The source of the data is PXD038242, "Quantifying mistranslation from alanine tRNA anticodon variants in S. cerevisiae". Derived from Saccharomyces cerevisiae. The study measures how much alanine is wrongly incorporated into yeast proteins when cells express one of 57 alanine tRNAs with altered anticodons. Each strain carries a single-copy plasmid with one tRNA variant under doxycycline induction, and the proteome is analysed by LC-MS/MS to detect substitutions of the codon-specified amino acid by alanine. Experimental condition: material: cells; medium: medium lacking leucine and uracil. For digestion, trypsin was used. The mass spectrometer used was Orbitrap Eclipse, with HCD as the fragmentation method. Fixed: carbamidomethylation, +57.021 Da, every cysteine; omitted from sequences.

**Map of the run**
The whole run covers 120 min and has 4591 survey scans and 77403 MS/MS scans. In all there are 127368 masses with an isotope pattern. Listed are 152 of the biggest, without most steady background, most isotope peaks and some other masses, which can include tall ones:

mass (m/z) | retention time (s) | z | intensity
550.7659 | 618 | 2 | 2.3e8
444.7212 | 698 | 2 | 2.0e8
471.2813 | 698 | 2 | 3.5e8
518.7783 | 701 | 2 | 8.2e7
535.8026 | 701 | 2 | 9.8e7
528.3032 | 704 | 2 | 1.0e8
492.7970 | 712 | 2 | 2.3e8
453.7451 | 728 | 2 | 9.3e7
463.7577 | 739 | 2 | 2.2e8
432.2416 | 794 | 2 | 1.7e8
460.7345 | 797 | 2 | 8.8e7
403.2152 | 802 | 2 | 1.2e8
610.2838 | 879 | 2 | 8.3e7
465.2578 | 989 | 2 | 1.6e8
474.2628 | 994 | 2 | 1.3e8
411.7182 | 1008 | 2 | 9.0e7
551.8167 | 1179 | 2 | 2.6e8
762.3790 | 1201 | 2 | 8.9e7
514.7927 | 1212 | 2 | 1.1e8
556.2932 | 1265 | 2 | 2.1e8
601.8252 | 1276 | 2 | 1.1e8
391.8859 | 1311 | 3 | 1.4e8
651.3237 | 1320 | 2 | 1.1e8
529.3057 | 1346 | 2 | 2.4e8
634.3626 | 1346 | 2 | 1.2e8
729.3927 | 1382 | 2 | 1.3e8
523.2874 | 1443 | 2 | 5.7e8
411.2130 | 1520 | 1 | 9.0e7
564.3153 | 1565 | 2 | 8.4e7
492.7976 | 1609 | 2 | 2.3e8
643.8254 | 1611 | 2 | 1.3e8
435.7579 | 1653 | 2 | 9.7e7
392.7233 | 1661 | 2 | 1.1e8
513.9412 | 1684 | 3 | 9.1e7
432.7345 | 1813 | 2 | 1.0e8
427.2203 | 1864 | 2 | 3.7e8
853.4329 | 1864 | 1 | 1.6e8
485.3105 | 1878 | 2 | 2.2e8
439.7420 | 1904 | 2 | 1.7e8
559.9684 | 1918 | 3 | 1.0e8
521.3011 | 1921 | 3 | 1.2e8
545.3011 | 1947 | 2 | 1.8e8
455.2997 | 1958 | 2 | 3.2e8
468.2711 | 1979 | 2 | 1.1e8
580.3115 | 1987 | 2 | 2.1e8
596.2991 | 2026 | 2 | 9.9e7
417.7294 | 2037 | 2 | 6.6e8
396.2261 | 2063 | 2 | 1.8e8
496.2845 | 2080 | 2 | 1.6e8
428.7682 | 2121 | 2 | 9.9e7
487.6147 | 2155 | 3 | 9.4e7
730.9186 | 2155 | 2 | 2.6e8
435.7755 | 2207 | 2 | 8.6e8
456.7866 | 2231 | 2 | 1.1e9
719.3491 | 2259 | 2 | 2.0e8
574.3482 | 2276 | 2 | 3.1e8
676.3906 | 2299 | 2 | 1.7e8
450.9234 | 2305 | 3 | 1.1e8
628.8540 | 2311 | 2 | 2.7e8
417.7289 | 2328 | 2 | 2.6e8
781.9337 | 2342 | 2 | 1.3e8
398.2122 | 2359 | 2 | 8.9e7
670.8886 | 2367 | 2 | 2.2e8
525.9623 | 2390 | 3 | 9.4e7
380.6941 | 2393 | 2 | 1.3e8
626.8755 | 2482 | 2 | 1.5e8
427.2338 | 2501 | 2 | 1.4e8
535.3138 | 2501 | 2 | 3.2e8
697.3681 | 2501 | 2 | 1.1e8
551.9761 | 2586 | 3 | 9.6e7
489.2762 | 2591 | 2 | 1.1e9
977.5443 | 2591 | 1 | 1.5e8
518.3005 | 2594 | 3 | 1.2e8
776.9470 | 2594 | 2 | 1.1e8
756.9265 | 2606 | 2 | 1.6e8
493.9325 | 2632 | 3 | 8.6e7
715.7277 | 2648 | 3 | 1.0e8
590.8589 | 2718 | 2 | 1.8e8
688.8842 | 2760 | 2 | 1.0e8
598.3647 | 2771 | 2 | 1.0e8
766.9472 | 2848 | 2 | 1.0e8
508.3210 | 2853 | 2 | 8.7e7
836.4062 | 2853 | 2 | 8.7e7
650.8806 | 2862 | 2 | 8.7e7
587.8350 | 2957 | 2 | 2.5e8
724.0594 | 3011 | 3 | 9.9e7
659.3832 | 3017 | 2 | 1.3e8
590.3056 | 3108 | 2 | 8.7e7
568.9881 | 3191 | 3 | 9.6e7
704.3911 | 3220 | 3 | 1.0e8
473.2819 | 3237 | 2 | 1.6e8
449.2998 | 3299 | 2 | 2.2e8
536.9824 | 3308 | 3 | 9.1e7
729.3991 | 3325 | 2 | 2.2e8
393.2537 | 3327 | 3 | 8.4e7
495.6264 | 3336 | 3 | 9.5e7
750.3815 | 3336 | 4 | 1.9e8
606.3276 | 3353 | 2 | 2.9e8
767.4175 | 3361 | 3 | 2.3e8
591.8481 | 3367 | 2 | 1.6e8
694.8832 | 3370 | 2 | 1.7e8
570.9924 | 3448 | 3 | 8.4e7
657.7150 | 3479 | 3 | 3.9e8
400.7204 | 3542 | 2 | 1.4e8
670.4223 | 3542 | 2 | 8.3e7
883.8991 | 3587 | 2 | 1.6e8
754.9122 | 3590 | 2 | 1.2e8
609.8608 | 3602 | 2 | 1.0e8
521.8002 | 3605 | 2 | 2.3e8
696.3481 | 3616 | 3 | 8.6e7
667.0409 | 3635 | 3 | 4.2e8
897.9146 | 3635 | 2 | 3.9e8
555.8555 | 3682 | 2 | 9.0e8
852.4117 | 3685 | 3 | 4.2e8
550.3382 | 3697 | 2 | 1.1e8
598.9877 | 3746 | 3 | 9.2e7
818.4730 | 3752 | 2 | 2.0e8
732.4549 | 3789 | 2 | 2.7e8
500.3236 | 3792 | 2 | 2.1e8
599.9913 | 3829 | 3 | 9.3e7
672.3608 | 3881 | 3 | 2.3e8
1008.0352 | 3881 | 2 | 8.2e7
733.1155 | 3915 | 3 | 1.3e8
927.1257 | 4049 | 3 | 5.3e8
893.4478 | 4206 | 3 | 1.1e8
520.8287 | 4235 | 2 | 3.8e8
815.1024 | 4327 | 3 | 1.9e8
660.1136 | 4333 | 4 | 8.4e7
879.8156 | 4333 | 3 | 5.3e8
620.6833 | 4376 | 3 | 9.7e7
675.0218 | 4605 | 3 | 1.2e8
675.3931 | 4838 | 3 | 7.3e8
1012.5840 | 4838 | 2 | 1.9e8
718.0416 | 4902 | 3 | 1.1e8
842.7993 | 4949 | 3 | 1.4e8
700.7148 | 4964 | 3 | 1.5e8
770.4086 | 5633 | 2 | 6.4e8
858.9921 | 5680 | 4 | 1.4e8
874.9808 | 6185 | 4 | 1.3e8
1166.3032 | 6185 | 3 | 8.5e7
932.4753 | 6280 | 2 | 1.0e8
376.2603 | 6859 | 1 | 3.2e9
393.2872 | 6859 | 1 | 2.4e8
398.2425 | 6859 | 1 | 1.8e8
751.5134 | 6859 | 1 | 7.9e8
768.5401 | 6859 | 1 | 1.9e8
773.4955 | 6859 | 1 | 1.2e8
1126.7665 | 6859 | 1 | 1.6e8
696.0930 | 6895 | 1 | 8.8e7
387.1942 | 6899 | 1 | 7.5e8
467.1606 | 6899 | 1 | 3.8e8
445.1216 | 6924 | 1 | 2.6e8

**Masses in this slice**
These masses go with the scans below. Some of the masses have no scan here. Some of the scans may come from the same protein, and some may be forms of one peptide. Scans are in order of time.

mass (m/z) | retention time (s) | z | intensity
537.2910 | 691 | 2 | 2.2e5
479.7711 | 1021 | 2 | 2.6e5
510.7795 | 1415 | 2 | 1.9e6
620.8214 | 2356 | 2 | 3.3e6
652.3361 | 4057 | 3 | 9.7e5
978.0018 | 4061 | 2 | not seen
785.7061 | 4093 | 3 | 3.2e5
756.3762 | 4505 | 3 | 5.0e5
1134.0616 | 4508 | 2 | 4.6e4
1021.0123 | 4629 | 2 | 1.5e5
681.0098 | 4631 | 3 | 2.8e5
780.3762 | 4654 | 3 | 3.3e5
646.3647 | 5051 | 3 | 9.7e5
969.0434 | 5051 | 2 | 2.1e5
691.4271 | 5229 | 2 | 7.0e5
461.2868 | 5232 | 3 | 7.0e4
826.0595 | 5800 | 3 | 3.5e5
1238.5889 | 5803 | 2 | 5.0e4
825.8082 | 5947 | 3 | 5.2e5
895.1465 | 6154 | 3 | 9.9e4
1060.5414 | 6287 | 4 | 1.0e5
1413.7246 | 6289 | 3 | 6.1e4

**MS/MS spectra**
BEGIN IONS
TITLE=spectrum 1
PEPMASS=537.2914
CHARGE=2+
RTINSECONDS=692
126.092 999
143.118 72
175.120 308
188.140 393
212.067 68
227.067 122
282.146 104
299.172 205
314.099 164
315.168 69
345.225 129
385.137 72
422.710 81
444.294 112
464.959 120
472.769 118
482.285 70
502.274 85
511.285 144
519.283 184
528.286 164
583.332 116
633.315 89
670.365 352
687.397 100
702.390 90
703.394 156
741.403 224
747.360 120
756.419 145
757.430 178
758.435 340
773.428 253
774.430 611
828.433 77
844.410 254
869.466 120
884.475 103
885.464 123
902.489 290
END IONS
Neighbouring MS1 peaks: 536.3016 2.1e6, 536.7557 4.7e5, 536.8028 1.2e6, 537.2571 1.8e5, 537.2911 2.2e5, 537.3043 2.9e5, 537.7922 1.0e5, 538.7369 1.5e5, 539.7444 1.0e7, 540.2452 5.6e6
ID: ERDLASGK[+42.0106]R (90%)
What each peak is: 126.09 -> Imm-K(ac)-NH3, 175.12 -> y1, 528.29 -> precursor-H2O++, 345.23 -> y2, 472.77 -> y8++, 143.12 -> Imm-K(ac)

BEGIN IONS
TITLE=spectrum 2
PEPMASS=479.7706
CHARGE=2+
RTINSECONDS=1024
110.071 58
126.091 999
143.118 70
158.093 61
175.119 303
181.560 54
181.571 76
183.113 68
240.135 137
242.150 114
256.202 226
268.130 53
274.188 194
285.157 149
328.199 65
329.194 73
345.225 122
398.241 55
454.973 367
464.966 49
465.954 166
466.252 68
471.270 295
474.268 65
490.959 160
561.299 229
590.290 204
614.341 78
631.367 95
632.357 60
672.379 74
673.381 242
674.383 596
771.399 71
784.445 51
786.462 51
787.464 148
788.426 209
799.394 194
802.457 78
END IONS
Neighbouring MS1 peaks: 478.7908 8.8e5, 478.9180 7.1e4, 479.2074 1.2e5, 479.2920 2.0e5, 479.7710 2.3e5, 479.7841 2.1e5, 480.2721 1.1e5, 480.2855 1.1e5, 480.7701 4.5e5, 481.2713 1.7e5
ID: K[+42.0106]NLSEK[+42.0106]R (90%)
What each peak is: 126.09 -> Imm-K(ac)-NH3, 674.38 -> y5, 175.12 -> y1, 561.30 -> y4, 788.43 -> y6, 285.16 -> b2, 345.23 -> y2, 771.40 -> y6-NH3, 143.12 -> a1, 474.27 -> y3, 328.20 -> y2-NH3, 158.09 -> y1-NH3, 398.24 -> b3, 268.13 -> b2-NH3

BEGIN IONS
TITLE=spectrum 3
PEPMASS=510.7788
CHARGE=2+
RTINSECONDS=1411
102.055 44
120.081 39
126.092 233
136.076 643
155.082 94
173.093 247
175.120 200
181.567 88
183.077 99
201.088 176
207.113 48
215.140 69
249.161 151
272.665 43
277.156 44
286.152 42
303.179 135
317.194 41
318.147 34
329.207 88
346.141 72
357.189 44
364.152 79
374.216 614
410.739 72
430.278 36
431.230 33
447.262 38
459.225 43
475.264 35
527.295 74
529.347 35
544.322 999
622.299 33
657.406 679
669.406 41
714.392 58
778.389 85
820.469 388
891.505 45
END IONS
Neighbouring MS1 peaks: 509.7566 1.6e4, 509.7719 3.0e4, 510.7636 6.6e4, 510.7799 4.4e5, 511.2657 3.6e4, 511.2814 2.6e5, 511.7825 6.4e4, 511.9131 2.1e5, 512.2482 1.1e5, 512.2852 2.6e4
ID: EAYLK[+42.0106]AQR (99%)
What each peak is: 544.32 -> y4, 657.41 -> y5, 136.08 -> Imm-Y, 374.22 -> y3, 820.47 -> y6, 173.09 -> a2, 126.09 -> Imm-K(ac)-NH3, 175.12 -> y1, 201.09 -> b2, 249.16 -> internal YL-CO, 303.18 -> y2, 183.08 -> b2-H2O, 329.21 -> y5++, 364.15 -> b3, 527.30 -> y4-NH3, 410.74 -> y6++, 346.14 -> b3-H2O, 891.51 -> y7, 357.19 -> y3-NH3, 102.06 -> a1, 277.16 -> internal YL, 459.23 -> b4-H2O, 272.67 -> y4++, 286.15 -> y2-NH3, 447.26 -> internal YLK[+42.0106]

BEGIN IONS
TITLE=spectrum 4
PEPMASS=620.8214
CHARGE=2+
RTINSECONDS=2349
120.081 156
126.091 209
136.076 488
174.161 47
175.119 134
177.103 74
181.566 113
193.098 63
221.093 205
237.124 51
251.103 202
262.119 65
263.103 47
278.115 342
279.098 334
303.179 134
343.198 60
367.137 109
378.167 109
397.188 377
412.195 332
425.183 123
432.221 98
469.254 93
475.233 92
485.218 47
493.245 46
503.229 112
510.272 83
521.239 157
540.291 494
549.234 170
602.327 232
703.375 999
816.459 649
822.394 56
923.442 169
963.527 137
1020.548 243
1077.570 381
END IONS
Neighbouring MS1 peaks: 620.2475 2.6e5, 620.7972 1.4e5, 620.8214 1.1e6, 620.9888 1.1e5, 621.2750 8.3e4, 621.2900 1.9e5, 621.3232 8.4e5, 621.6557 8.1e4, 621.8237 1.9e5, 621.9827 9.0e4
ID: YGGFITK[+42.0106]EQR (99%)
What each peak is: 703.38 -> y5, 816.46 -> y6, 136.08 -> Imm-Y, 1077.57 -> y9, 397.19 -> a4, 278.12 -> b3, 1020.55 -> y8, 602.33 -> y4, 126.09 -> Imm-K(ac)-NH3, 221.09 -> b2, 120.08 -> Imm-F, 963.53 -> y7, 175.12 -> y1, 303.18 -> y2, 425.18 -> b4, 432.22 -> y3, 262.12 -> internal GGF, 193.10 -> a2

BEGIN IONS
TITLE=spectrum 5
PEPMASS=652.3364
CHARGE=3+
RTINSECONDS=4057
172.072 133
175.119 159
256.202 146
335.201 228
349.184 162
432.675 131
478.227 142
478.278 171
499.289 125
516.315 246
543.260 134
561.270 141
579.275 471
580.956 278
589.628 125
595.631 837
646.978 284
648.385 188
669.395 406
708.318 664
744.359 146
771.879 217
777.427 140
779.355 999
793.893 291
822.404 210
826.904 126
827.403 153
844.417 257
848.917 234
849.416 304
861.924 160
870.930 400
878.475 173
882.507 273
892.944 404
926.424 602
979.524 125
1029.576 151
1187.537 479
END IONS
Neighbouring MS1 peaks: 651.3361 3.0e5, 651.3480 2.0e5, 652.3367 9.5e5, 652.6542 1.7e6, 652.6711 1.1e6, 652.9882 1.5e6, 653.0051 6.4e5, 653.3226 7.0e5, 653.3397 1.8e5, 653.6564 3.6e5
ID: K[+42.0106]ITNK[+42.0106]VGGFFAETESSR (85%)
What each peak is: 779.36 -> y7, 595.63 -> y16+++, 708.32 -> y6, 926.42 -> y8, 1187.54 -> y11, 579.28 -> y5, 669.40 -> b5, 892.94 -> y16++, 882.51 -> b8, 335.20 -> b5++, 349.18 -> y3, 175.12 -> y1, 827.40 -> y15-H2O++, 1029.58 -> b9, 256.20 -> a2, 478.23 -> y4, 561.27 -> y5-H2O, 499.29 -> b4

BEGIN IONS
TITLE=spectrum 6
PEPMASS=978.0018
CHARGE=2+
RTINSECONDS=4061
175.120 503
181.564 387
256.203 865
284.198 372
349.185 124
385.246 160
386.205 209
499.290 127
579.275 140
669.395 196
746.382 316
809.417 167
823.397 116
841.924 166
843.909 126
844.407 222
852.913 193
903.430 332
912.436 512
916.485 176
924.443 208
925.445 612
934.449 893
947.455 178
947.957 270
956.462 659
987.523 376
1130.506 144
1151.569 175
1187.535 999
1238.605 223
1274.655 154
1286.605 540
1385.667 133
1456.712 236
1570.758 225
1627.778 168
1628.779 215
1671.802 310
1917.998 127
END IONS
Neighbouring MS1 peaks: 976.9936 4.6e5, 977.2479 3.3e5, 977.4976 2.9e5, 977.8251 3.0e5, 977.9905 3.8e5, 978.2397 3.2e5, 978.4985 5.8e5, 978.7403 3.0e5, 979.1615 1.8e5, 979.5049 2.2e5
Same neutral mass as scan 5, in a different charge state and at about the same time. Shared peaks include that scan's b4, b5, y1, y3, y5 and y11.
ID: K[+42.0106]ITNK[+42.0106]VGGFFAETESSR (90%)
What each peak is: 1187.54 -> y11, 256.20 -> a2, 1286.61 -> y12, 175.12 -> y1, 284.20 -> b2, 1671.80 -> y15, 1456.71 -> y13, 1570.76 -> y14, 386.21 -> internal TNK[+42.0106], 669.40 -> b5, 385.25 -> b3, 1130.51 -> y10, 579.28 -> y5, 499.29 -> b4, 349.19 -> y3

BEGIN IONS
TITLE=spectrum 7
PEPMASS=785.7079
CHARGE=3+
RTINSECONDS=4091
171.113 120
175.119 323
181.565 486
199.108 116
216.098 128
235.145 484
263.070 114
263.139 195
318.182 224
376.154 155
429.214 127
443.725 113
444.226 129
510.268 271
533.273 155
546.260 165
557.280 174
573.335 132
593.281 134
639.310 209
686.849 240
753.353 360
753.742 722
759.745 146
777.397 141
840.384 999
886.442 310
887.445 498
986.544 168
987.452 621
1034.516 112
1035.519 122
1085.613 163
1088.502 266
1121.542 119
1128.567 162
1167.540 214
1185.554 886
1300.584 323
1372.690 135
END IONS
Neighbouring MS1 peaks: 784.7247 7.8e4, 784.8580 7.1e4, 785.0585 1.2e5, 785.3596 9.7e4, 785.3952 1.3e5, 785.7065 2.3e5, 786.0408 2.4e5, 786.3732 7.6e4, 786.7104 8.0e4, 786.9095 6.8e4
ID: VYSQFK[+42.0106]LM[+15.9949]DPTFSNESFTR (99%)
What each peak is: 840.38 -> y7, 1185.55 -> y10, 987.45 -> y8, 235.15 -> a2, 753.35 -> y6, 175.12 -> y1, 1300.58 -> y11, 510.27 -> y4, 1088.50 -> y9, 318.18 -> internal FK[+42.0106], 1167.54 -> y10-H2O, 639.31 -> y5, 263.14 -> b2, 546.26 -> internal K[+42.0106]LM[+15.9949]D, 376.15 -> internal LM[+15.9949]D, 533.27 -> internal SQFK[+42.0106], 777.40 -> b6-H2O, 593.28 -> y10++, 216.10 -> internal SQ, 171.11 -> internal PT-CO, 199.11 -> internal PT, 263.07 -> internal M[+15.9949]D

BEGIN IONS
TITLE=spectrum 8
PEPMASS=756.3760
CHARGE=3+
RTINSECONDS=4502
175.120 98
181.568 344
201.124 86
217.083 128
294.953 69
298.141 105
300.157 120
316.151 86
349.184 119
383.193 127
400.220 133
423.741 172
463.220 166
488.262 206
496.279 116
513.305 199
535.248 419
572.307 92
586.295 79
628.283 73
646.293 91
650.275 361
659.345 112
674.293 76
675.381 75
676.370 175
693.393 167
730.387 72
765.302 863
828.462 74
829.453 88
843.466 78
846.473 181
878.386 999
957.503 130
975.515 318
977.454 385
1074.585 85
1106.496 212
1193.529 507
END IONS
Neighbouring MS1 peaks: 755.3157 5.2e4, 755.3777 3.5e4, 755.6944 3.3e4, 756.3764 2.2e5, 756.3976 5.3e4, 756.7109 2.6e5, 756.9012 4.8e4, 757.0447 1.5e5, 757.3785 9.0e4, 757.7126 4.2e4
ID: QTK[+42.0106]IYK[+42.0106]EVSEVIDDGESSR (85%)
What each peak is: 878.39 -> y8, 765.30 -> y7, 1193.53 -> y11, 535.25 -> y5, 977.45 -> y9, 650.28 -> y6, 975.52 -> b7, 1106.50 -> y10, 488.26 -> b7++, 513.31 -> b4, 846.47 -> b6, 676.37 -> b5, 423.74 -> b6++, 463.22 -> internal YK[+42.0106]E, 400.22 -> b3, 957.50 -> b7-H2O, 217.08 -> internal SE, 383.19 -> b3-NH3, 300.16 -> internal K[+42.0106]E, 349.18 -> y3, 496.28 -> b4-NH3, 659.35 -> b5-NH3, 298.14 -> internal EVS-H2O, 175.12 -> y1, 572.31 -> b9-H2O++, 829.45 -> b6-NH3, 316.15 -> internal EVS, 1074.59 -> b8, 828.46 -> b6-H2O

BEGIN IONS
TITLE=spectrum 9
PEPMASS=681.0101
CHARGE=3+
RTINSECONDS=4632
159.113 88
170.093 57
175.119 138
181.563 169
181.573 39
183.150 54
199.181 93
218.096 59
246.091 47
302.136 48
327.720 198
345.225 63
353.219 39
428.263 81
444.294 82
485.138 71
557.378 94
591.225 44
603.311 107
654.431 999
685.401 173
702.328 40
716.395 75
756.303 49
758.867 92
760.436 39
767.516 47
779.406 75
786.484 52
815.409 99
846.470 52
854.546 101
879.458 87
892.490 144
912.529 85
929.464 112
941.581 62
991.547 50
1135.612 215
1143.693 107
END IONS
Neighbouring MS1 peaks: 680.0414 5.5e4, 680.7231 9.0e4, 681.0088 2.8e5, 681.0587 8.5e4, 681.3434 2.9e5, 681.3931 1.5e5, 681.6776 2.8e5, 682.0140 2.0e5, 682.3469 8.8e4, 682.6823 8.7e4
ID: NMDTFFTDQSSIPLVK[+42.0106]R (99%)
What each peak is: 654.43 -> y5, 327.72 -> y5++, 175.12 -> y1, 854.55 -> y7, 557.38 -> y4, 444.29 -> y3, 345.23 -> y2, 941.58 -> y8, 218.10 -> a2, 756.30 -> b6, 767.52 -> y6, 246.09 -> b2, 591.23 -> b5-H2O

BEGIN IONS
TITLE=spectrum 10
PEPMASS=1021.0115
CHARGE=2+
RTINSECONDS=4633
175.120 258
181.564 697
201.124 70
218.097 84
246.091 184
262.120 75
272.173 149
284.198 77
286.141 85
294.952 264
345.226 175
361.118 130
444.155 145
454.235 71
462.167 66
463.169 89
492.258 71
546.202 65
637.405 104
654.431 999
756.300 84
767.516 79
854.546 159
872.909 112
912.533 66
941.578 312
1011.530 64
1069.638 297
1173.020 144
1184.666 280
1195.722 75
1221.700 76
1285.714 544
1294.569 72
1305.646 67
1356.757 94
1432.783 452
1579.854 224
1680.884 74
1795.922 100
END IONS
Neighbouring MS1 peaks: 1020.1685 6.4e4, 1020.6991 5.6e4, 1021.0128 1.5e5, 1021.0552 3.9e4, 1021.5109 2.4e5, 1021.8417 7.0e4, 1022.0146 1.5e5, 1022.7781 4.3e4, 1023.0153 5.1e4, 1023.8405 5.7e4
Same neutral mass as scan 9, in a different charge state and at about the same time. Recurring here: that scan's b2, b6, y1, y2, y5, y6, y7 and y8.
ID: NMDTFFTDQSSIPLVK[+42.0106]R (99%)
What each peak is: 654.43 -> y5, 1285.71 -> y11, 1432.78 -> y12, 941.58 -> y8, 1069.64 -> y9, 1184.67 -> y10, 175.12 -> y1, 1579.85 -> y13, 246.09 -> b2, 345.23 -> y2, 854.55 -> y7, 444.16 -> b4-H2O, 361.12 -> b3, 637.41 -> y5-NH3, 1795.92 -> y15, 218.10 -> a2, 756.30 -> b6, 767.52 -> y6, 201.12 -> internal SI, 462.17 -> b4

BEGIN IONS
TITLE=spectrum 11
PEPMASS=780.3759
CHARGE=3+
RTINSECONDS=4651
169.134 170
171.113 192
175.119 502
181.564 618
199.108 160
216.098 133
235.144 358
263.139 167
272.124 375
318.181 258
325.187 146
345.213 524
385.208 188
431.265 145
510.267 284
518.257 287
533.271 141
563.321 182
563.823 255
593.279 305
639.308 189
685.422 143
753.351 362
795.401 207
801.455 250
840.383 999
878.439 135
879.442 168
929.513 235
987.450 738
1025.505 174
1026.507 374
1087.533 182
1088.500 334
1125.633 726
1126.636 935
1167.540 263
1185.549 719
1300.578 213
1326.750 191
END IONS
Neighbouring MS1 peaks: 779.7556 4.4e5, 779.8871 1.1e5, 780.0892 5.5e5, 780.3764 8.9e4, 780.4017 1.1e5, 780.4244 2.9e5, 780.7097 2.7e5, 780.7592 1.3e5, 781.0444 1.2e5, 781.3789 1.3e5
Against scan 7, the neutral mass is about 16.00 Da lighter. Shared peaks include that scan's y5, y6, y7, y8, y9, y10, y10++ and y11.
ID: VYSQFK[+42.0106]LMDPTFSNESFTR (99%)
What each peak is: 840.38 -> y7, 987.45 -> y8, 1185.55 -> y10, 175.12 -> y1, 753.35 -> y6, 235.14 -> a2, 1088.50 -> y9, 593.28 -> y10++, 510.27 -> y4, 1167.54 -> y10-H2O, 318.18 -> internal FK[+42.0106], 1300.58 -> y11, 795.40 -> b6, 171.11 -> internal PT-CO, 639.31 -> y5, 263.14 -> b2, 199.11 -> internal PT, 431.27 -> internal FK[+42.0106]L, 533.27 -> internal SQFK[+42.0106], 216.10 -> internal SQ
Probably mixed in: GDVIVADDQVSLPVQNALQLSR/3 at m/z 779.76, with 272.12 -> b3, 385.21 -> b4, 801.46 -> y7, 929.51 -> y8, 1125.63 -> y10

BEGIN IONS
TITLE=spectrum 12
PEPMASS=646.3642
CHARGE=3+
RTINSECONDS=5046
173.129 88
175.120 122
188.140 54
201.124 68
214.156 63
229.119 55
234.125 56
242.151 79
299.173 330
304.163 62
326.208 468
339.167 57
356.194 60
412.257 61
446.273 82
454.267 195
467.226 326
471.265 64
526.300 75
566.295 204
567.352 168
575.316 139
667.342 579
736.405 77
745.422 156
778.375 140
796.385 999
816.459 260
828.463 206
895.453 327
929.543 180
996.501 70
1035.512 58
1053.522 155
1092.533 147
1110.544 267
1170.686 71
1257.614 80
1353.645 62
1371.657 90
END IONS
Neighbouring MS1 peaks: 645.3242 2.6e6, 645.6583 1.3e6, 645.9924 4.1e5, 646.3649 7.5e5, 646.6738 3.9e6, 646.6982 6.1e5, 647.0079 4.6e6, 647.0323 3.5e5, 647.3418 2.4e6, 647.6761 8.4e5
ID: LDDNPLVAK[+42.0106]LAK[+42.0106]ESLAR (90%)
What each peak is: 816.46 -> y7, 929.54 -> y8, 745.42 -> y6, 575.32 -> y5, 175.12 -> y1, 446.27 -> y4, 1170.69 -> y10, 201.12 -> a2, 229.12 -> b2

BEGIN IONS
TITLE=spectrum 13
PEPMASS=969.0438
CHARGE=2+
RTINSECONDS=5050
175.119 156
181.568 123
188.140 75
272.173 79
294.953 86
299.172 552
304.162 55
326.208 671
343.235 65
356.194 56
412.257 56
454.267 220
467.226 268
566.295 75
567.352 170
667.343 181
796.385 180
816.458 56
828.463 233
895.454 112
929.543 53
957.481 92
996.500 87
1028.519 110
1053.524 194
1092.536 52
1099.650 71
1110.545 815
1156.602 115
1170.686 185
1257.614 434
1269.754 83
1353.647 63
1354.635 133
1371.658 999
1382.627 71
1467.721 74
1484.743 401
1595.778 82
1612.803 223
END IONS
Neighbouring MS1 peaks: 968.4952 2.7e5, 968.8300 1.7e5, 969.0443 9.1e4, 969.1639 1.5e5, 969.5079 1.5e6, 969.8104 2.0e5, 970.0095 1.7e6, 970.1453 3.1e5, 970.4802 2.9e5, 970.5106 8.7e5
ID: LDDNPLVAK[+42.0106]LAK[+42.0106]ESLAR (40%)
What each peak is: 1170.69 -> y10, 175.12 -> y1, 1269.75 -> y11, 1099.65 -> y9, 816.46 -> y7, 929.54 -> y8

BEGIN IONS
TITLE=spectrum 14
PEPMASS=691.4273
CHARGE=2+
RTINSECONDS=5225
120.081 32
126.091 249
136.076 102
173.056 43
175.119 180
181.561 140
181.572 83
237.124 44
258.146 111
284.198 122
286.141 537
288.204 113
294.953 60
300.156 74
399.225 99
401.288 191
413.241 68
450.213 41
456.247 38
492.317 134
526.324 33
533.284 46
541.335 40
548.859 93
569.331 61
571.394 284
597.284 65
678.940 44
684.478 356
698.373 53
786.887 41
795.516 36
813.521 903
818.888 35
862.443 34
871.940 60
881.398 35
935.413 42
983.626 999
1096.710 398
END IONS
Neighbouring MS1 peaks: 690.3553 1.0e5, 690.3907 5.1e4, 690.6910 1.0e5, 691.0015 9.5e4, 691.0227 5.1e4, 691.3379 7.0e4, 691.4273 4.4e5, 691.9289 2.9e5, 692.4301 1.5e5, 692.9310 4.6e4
ID: DGLLK[+42.0106]EIK[+42.0106]LLR (90%)
What each peak is: 983.63 -> y7, 813.52 -> y6, 286.14 -> b3, 1096.71 -> y8, 684.48 -> y5, 571.39 -> y4, 126.09 -> Imm-K(ac)-NH3, 401.29 -> y3, 175.12 -> y1, 492.32 -> y7++, 284.20 -> internal LK[+42.0106], 288.20 -> y2, 258.15 -> a3, 399.23 -> b4, 548.86 -> y8++, 300.16 -> internal K[+42.0106]E, 413.24 -> internal LK[+42.0106]E, 569.33 -> b5, 698.37 -> b6, 173.06 -> b2, 541.34 -> a5, 795.52 -> y6-H2O, 526.32 -> internal LLK[+42.0106]E

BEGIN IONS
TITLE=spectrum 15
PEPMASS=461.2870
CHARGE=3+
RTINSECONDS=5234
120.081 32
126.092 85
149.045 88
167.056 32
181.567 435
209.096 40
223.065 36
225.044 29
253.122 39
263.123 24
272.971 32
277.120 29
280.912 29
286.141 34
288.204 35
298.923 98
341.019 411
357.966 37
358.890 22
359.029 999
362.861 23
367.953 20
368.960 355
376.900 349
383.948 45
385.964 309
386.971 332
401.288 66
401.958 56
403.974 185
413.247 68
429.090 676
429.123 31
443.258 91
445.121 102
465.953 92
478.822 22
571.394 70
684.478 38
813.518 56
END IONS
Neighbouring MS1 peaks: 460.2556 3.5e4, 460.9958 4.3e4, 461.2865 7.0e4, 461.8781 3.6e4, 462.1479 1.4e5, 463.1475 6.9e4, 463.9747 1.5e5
ID: DGLLK[+42.0106]EIK[+42.0106]LLR (35%)
What each peak is: 126.09 -> Imm-K(ac)-NH3, 571.39 -> y4, 401.29 -> y3, 813.52 -> y6, 684.48 -> y5, 288.20 -> y2, 286.14 -> b3

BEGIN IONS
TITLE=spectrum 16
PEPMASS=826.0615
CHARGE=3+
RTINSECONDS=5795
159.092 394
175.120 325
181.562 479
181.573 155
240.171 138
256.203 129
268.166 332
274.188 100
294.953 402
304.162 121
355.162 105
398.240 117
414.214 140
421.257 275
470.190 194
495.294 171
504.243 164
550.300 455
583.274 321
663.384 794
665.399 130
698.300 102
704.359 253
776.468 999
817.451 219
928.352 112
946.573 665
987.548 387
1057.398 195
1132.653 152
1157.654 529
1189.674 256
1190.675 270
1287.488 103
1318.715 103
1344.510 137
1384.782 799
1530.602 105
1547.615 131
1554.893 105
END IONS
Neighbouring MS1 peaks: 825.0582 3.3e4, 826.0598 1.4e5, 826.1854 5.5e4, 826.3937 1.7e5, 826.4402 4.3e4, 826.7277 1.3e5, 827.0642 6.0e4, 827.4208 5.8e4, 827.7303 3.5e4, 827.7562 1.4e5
ID: DPEQIDDDETEGWK[+42.0106]ILEFVR (99%)
What each peak is: 776.47 -> y6, 663.38 -> y5, 946.57 -> y7, 550.30 -> y4, 159.09 -> Imm-W, 175.12 -> y1, 583.27 -> b5, 421.26 -> y3, 1190.68 -> y9 isotope, 1189.67 -> y9, 1057.40 -> b9, 470.19 -> b4, 1132.65 -> y8, 414.21 -> internal GWK[+42.0106], 1344.51 -> b12, 928.35 -> b8, 1530.60 -> b13, 355.16 -> internal PEQ, 1318.72 -> y10, 1287.49 -> b11, 698.30 -> b6, 274.19 -> y2

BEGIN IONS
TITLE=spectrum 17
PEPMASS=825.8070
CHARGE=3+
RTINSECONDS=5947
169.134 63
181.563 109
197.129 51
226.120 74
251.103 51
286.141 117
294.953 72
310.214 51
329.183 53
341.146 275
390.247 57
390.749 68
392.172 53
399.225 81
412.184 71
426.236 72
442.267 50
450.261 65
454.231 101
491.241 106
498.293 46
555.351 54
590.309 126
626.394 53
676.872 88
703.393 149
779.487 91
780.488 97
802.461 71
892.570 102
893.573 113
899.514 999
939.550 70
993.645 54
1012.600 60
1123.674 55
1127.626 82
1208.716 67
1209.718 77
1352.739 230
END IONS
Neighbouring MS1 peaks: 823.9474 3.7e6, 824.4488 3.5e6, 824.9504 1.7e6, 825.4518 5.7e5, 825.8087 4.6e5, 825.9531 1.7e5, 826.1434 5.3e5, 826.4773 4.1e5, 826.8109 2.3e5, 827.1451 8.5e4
ID: GVEIVSAK[+42.0106]LLAPQDIPVLVVGCR (99%)
What each peak is: 899.51 -> y8, 341.15 -> internal PQD, 1352.74 -> y12, 703.39 -> y6, 590.31 -> y5, 286.14 -> b3, 491.24 -> y4, 454.23 -> internal PQDI, 676.87 -> y12++, 1127.63 -> y10, 399.23 -> b4, 226.12 -> internal PQ, 802.46 -> y7, 412.18 -> internal APQD, 939.55 -> b9, 450.26 -> y8++, 169.13 -> internal PV-CO, 1012.60 -> y9, 1123.67 -> b11, 392.17 -> y3, 329.18 -> internal SAK[+42.0106], 197.13 -> internal PV, 310.21 -> internal IPV, 442.27 -> internal SAK[+42.0106]L, 498.29 -> b5

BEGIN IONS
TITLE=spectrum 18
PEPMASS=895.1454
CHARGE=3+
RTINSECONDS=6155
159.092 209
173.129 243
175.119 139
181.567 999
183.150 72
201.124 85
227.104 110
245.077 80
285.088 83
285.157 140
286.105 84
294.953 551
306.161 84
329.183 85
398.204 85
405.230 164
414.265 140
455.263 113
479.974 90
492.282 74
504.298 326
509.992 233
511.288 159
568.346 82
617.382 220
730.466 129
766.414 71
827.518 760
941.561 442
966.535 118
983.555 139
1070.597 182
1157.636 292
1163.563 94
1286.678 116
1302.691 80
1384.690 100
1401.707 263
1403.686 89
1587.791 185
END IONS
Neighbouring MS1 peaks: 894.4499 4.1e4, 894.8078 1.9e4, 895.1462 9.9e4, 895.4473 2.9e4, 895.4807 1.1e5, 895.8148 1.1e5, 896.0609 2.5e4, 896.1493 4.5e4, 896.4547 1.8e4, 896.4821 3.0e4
ID: SIQSLK[+42.0106]NK[+42.0106]LWDESENPLIVVMR (90%)
What each peak is: 827.52 -> y7, 941.56 -> y8, 504.30 -> y4, 1157.64 -> y10, 1401.71 -> y12, 173.13 -> a2, 617.38 -> y5, 159.09 -> Imm-W, 1587.79 -> y13, 1070.60 -> y9, 405.23 -> y3, 511.29 -> b5-H2O, 414.27 -> y7++, 285.16 -> internal K[+42.0106]N, 175.12 -> y1, 983.56 -> b8, 730.47 -> y6, 966.54 -> b8-NH3, 1286.68 -> y11, 455.26 -> internal K[+42.0106]NK[+42.0106], 1384.69 -> y12-NH3, 329.18 -> b3, 201.12 -> b2, 398.20 -> b4-H2O, 306.16 -> y2, 568.35 -> internal LK[+42.0106]NK[+42.0106], 245.08 -> internal DE, 492.28 -> b8++

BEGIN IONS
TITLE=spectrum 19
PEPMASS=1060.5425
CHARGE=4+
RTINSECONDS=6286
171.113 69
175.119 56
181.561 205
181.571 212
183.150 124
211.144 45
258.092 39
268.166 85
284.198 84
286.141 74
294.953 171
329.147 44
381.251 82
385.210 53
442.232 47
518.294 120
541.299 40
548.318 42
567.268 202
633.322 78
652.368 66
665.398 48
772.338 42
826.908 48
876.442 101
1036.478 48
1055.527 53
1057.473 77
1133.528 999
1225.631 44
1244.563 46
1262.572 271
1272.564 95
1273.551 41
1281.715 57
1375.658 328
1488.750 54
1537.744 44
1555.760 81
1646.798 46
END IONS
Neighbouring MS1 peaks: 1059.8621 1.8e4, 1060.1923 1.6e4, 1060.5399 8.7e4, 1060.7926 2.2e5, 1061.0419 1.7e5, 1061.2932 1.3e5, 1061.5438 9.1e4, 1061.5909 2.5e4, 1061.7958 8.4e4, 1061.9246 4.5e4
ID: AVLPISEETDK[+42.0106]DTNPIGVAVDVVTSGTILEPCSGVDTIER (90%)
What each peak is: 1133.53 -> y10, 1375.66 -> y12, 1262.57 -> y11, 567.27 -> y10++, 183.15 -> internal LP-CO, 518.29 -> y4, 876.44 -> y8, 268.17 -> internal PIG, 284.20 -> b3, 381.25 -> b4, 1555.76 -> b14, 633.32 -> y5, 286.14 -> internal DK[+42.0106], 171.11 -> b2, 175.12 -> y1, 1488.75 -> y13, 385.21 -> internal VAVD, 1055.53 -> b10, 826.91 -> b15++, 1036.48 -> y9, 1646.80 -> y15, 1244.56 -> y11-H2O, 211.14 -> internal LP, 1225.63 -> b11, 1537.74 -> b14-H2O, 258.09 -> internal PC

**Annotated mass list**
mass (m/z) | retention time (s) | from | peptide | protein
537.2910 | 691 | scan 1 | ERDLASGK[+42.0106]R | TIM44
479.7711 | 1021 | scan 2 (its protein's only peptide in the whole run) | K[+42.0106]NLSEK[+42.0106]R | IES2 (rests on one peptide)
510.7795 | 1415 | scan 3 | EAYLK[+42.0106]AQR | TIM44
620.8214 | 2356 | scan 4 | YGGFITK[+42.0106]EQR | TIM44
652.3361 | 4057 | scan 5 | K[+42.0106]ITNK[+42.0106]VGGFFAETESSR | TIM44
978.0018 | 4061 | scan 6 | K[+42.0106]ITNK[+42.0106]VGGFFAETESSR | TIM44
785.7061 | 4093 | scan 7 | VYSQFK[+42.0106]LM[+15.9949]DPTFSNESFTR | TIM44
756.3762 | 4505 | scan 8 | QTK[+42.0106]IYK[+42.0106]EVSEVIDDGESSR | TIM44
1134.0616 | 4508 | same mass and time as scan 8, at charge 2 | QTK[+42.0106]IYK[+42.0106]EVSEVIDDGESSR | TIM44
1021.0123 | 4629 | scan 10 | NMDTFFTDQSSIPLVK[+42.0106]R | NUP159
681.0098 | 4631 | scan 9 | NMDTFFTDQSSIPLVK[+42.0106]R | NUP159
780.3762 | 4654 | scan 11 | VYSQFK[+42.0106]LMDPTFSNESFTR | TIM44
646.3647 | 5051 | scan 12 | LDDNPLVAK[+42.0106]LAK[+42.0106]ESLAR | NUP159
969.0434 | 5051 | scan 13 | LDDNPLVAK[+42.0106]LAK[+42.0106]ESLAR (only a guess) | NUP159, if the peptide is right
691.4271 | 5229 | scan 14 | DGLLK[+42.0106]EIK[+42.0106]LLR | NUP159
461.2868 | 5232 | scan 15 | DGLLK[+42.0106]EIK[+42.0106]LLR (only a guess) | NUP159, if the peptide is right
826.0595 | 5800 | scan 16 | DPEQIDDDETEGWK[+42.0106]ILEFVR | TIM44
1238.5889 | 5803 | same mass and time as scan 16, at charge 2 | DPEQIDDDETEGWK[+42.0106]ILEFVR | TIM44
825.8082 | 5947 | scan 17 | GVEIVSAK[+42.0106]LLAPQDIPVLVVGCR | TIM44
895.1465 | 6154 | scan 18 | SIQSLK[+42.0106]NK[+42.0106]LWDESENPLIVVMR | TIM44
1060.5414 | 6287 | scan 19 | AVLPISEETDK[+42.0106]DTNPIGVAVDVVTSGTILEPCSGVDTIER | NUP159
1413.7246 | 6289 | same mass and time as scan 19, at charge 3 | AVLPISEETDK[+42.0106]DTNPIGVAVDVVTSGTILEPCSGVDTIER | NUP159

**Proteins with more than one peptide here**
- Scans 1, 3, 4, 5, 6, 7, 8, 11, 16, 17 and 18: 9 peptides of Mitochondrial import inner membrane translocase subunit TIM44 (TIM44, Q01852). These scans cover residues 93-100, 152-180, 185-193, 234-291, 348-370 and 405-424 of its 431 residues.
- Scans 9, 10, 12, 14 and 19: 4 peptides of Nucleoporin NUP159 (NUP159, P40477). These scans cover residues 322-361, 1234-1250 and 1376-1403 of its 1460 residues. Scans 13 and 15 may belong here too.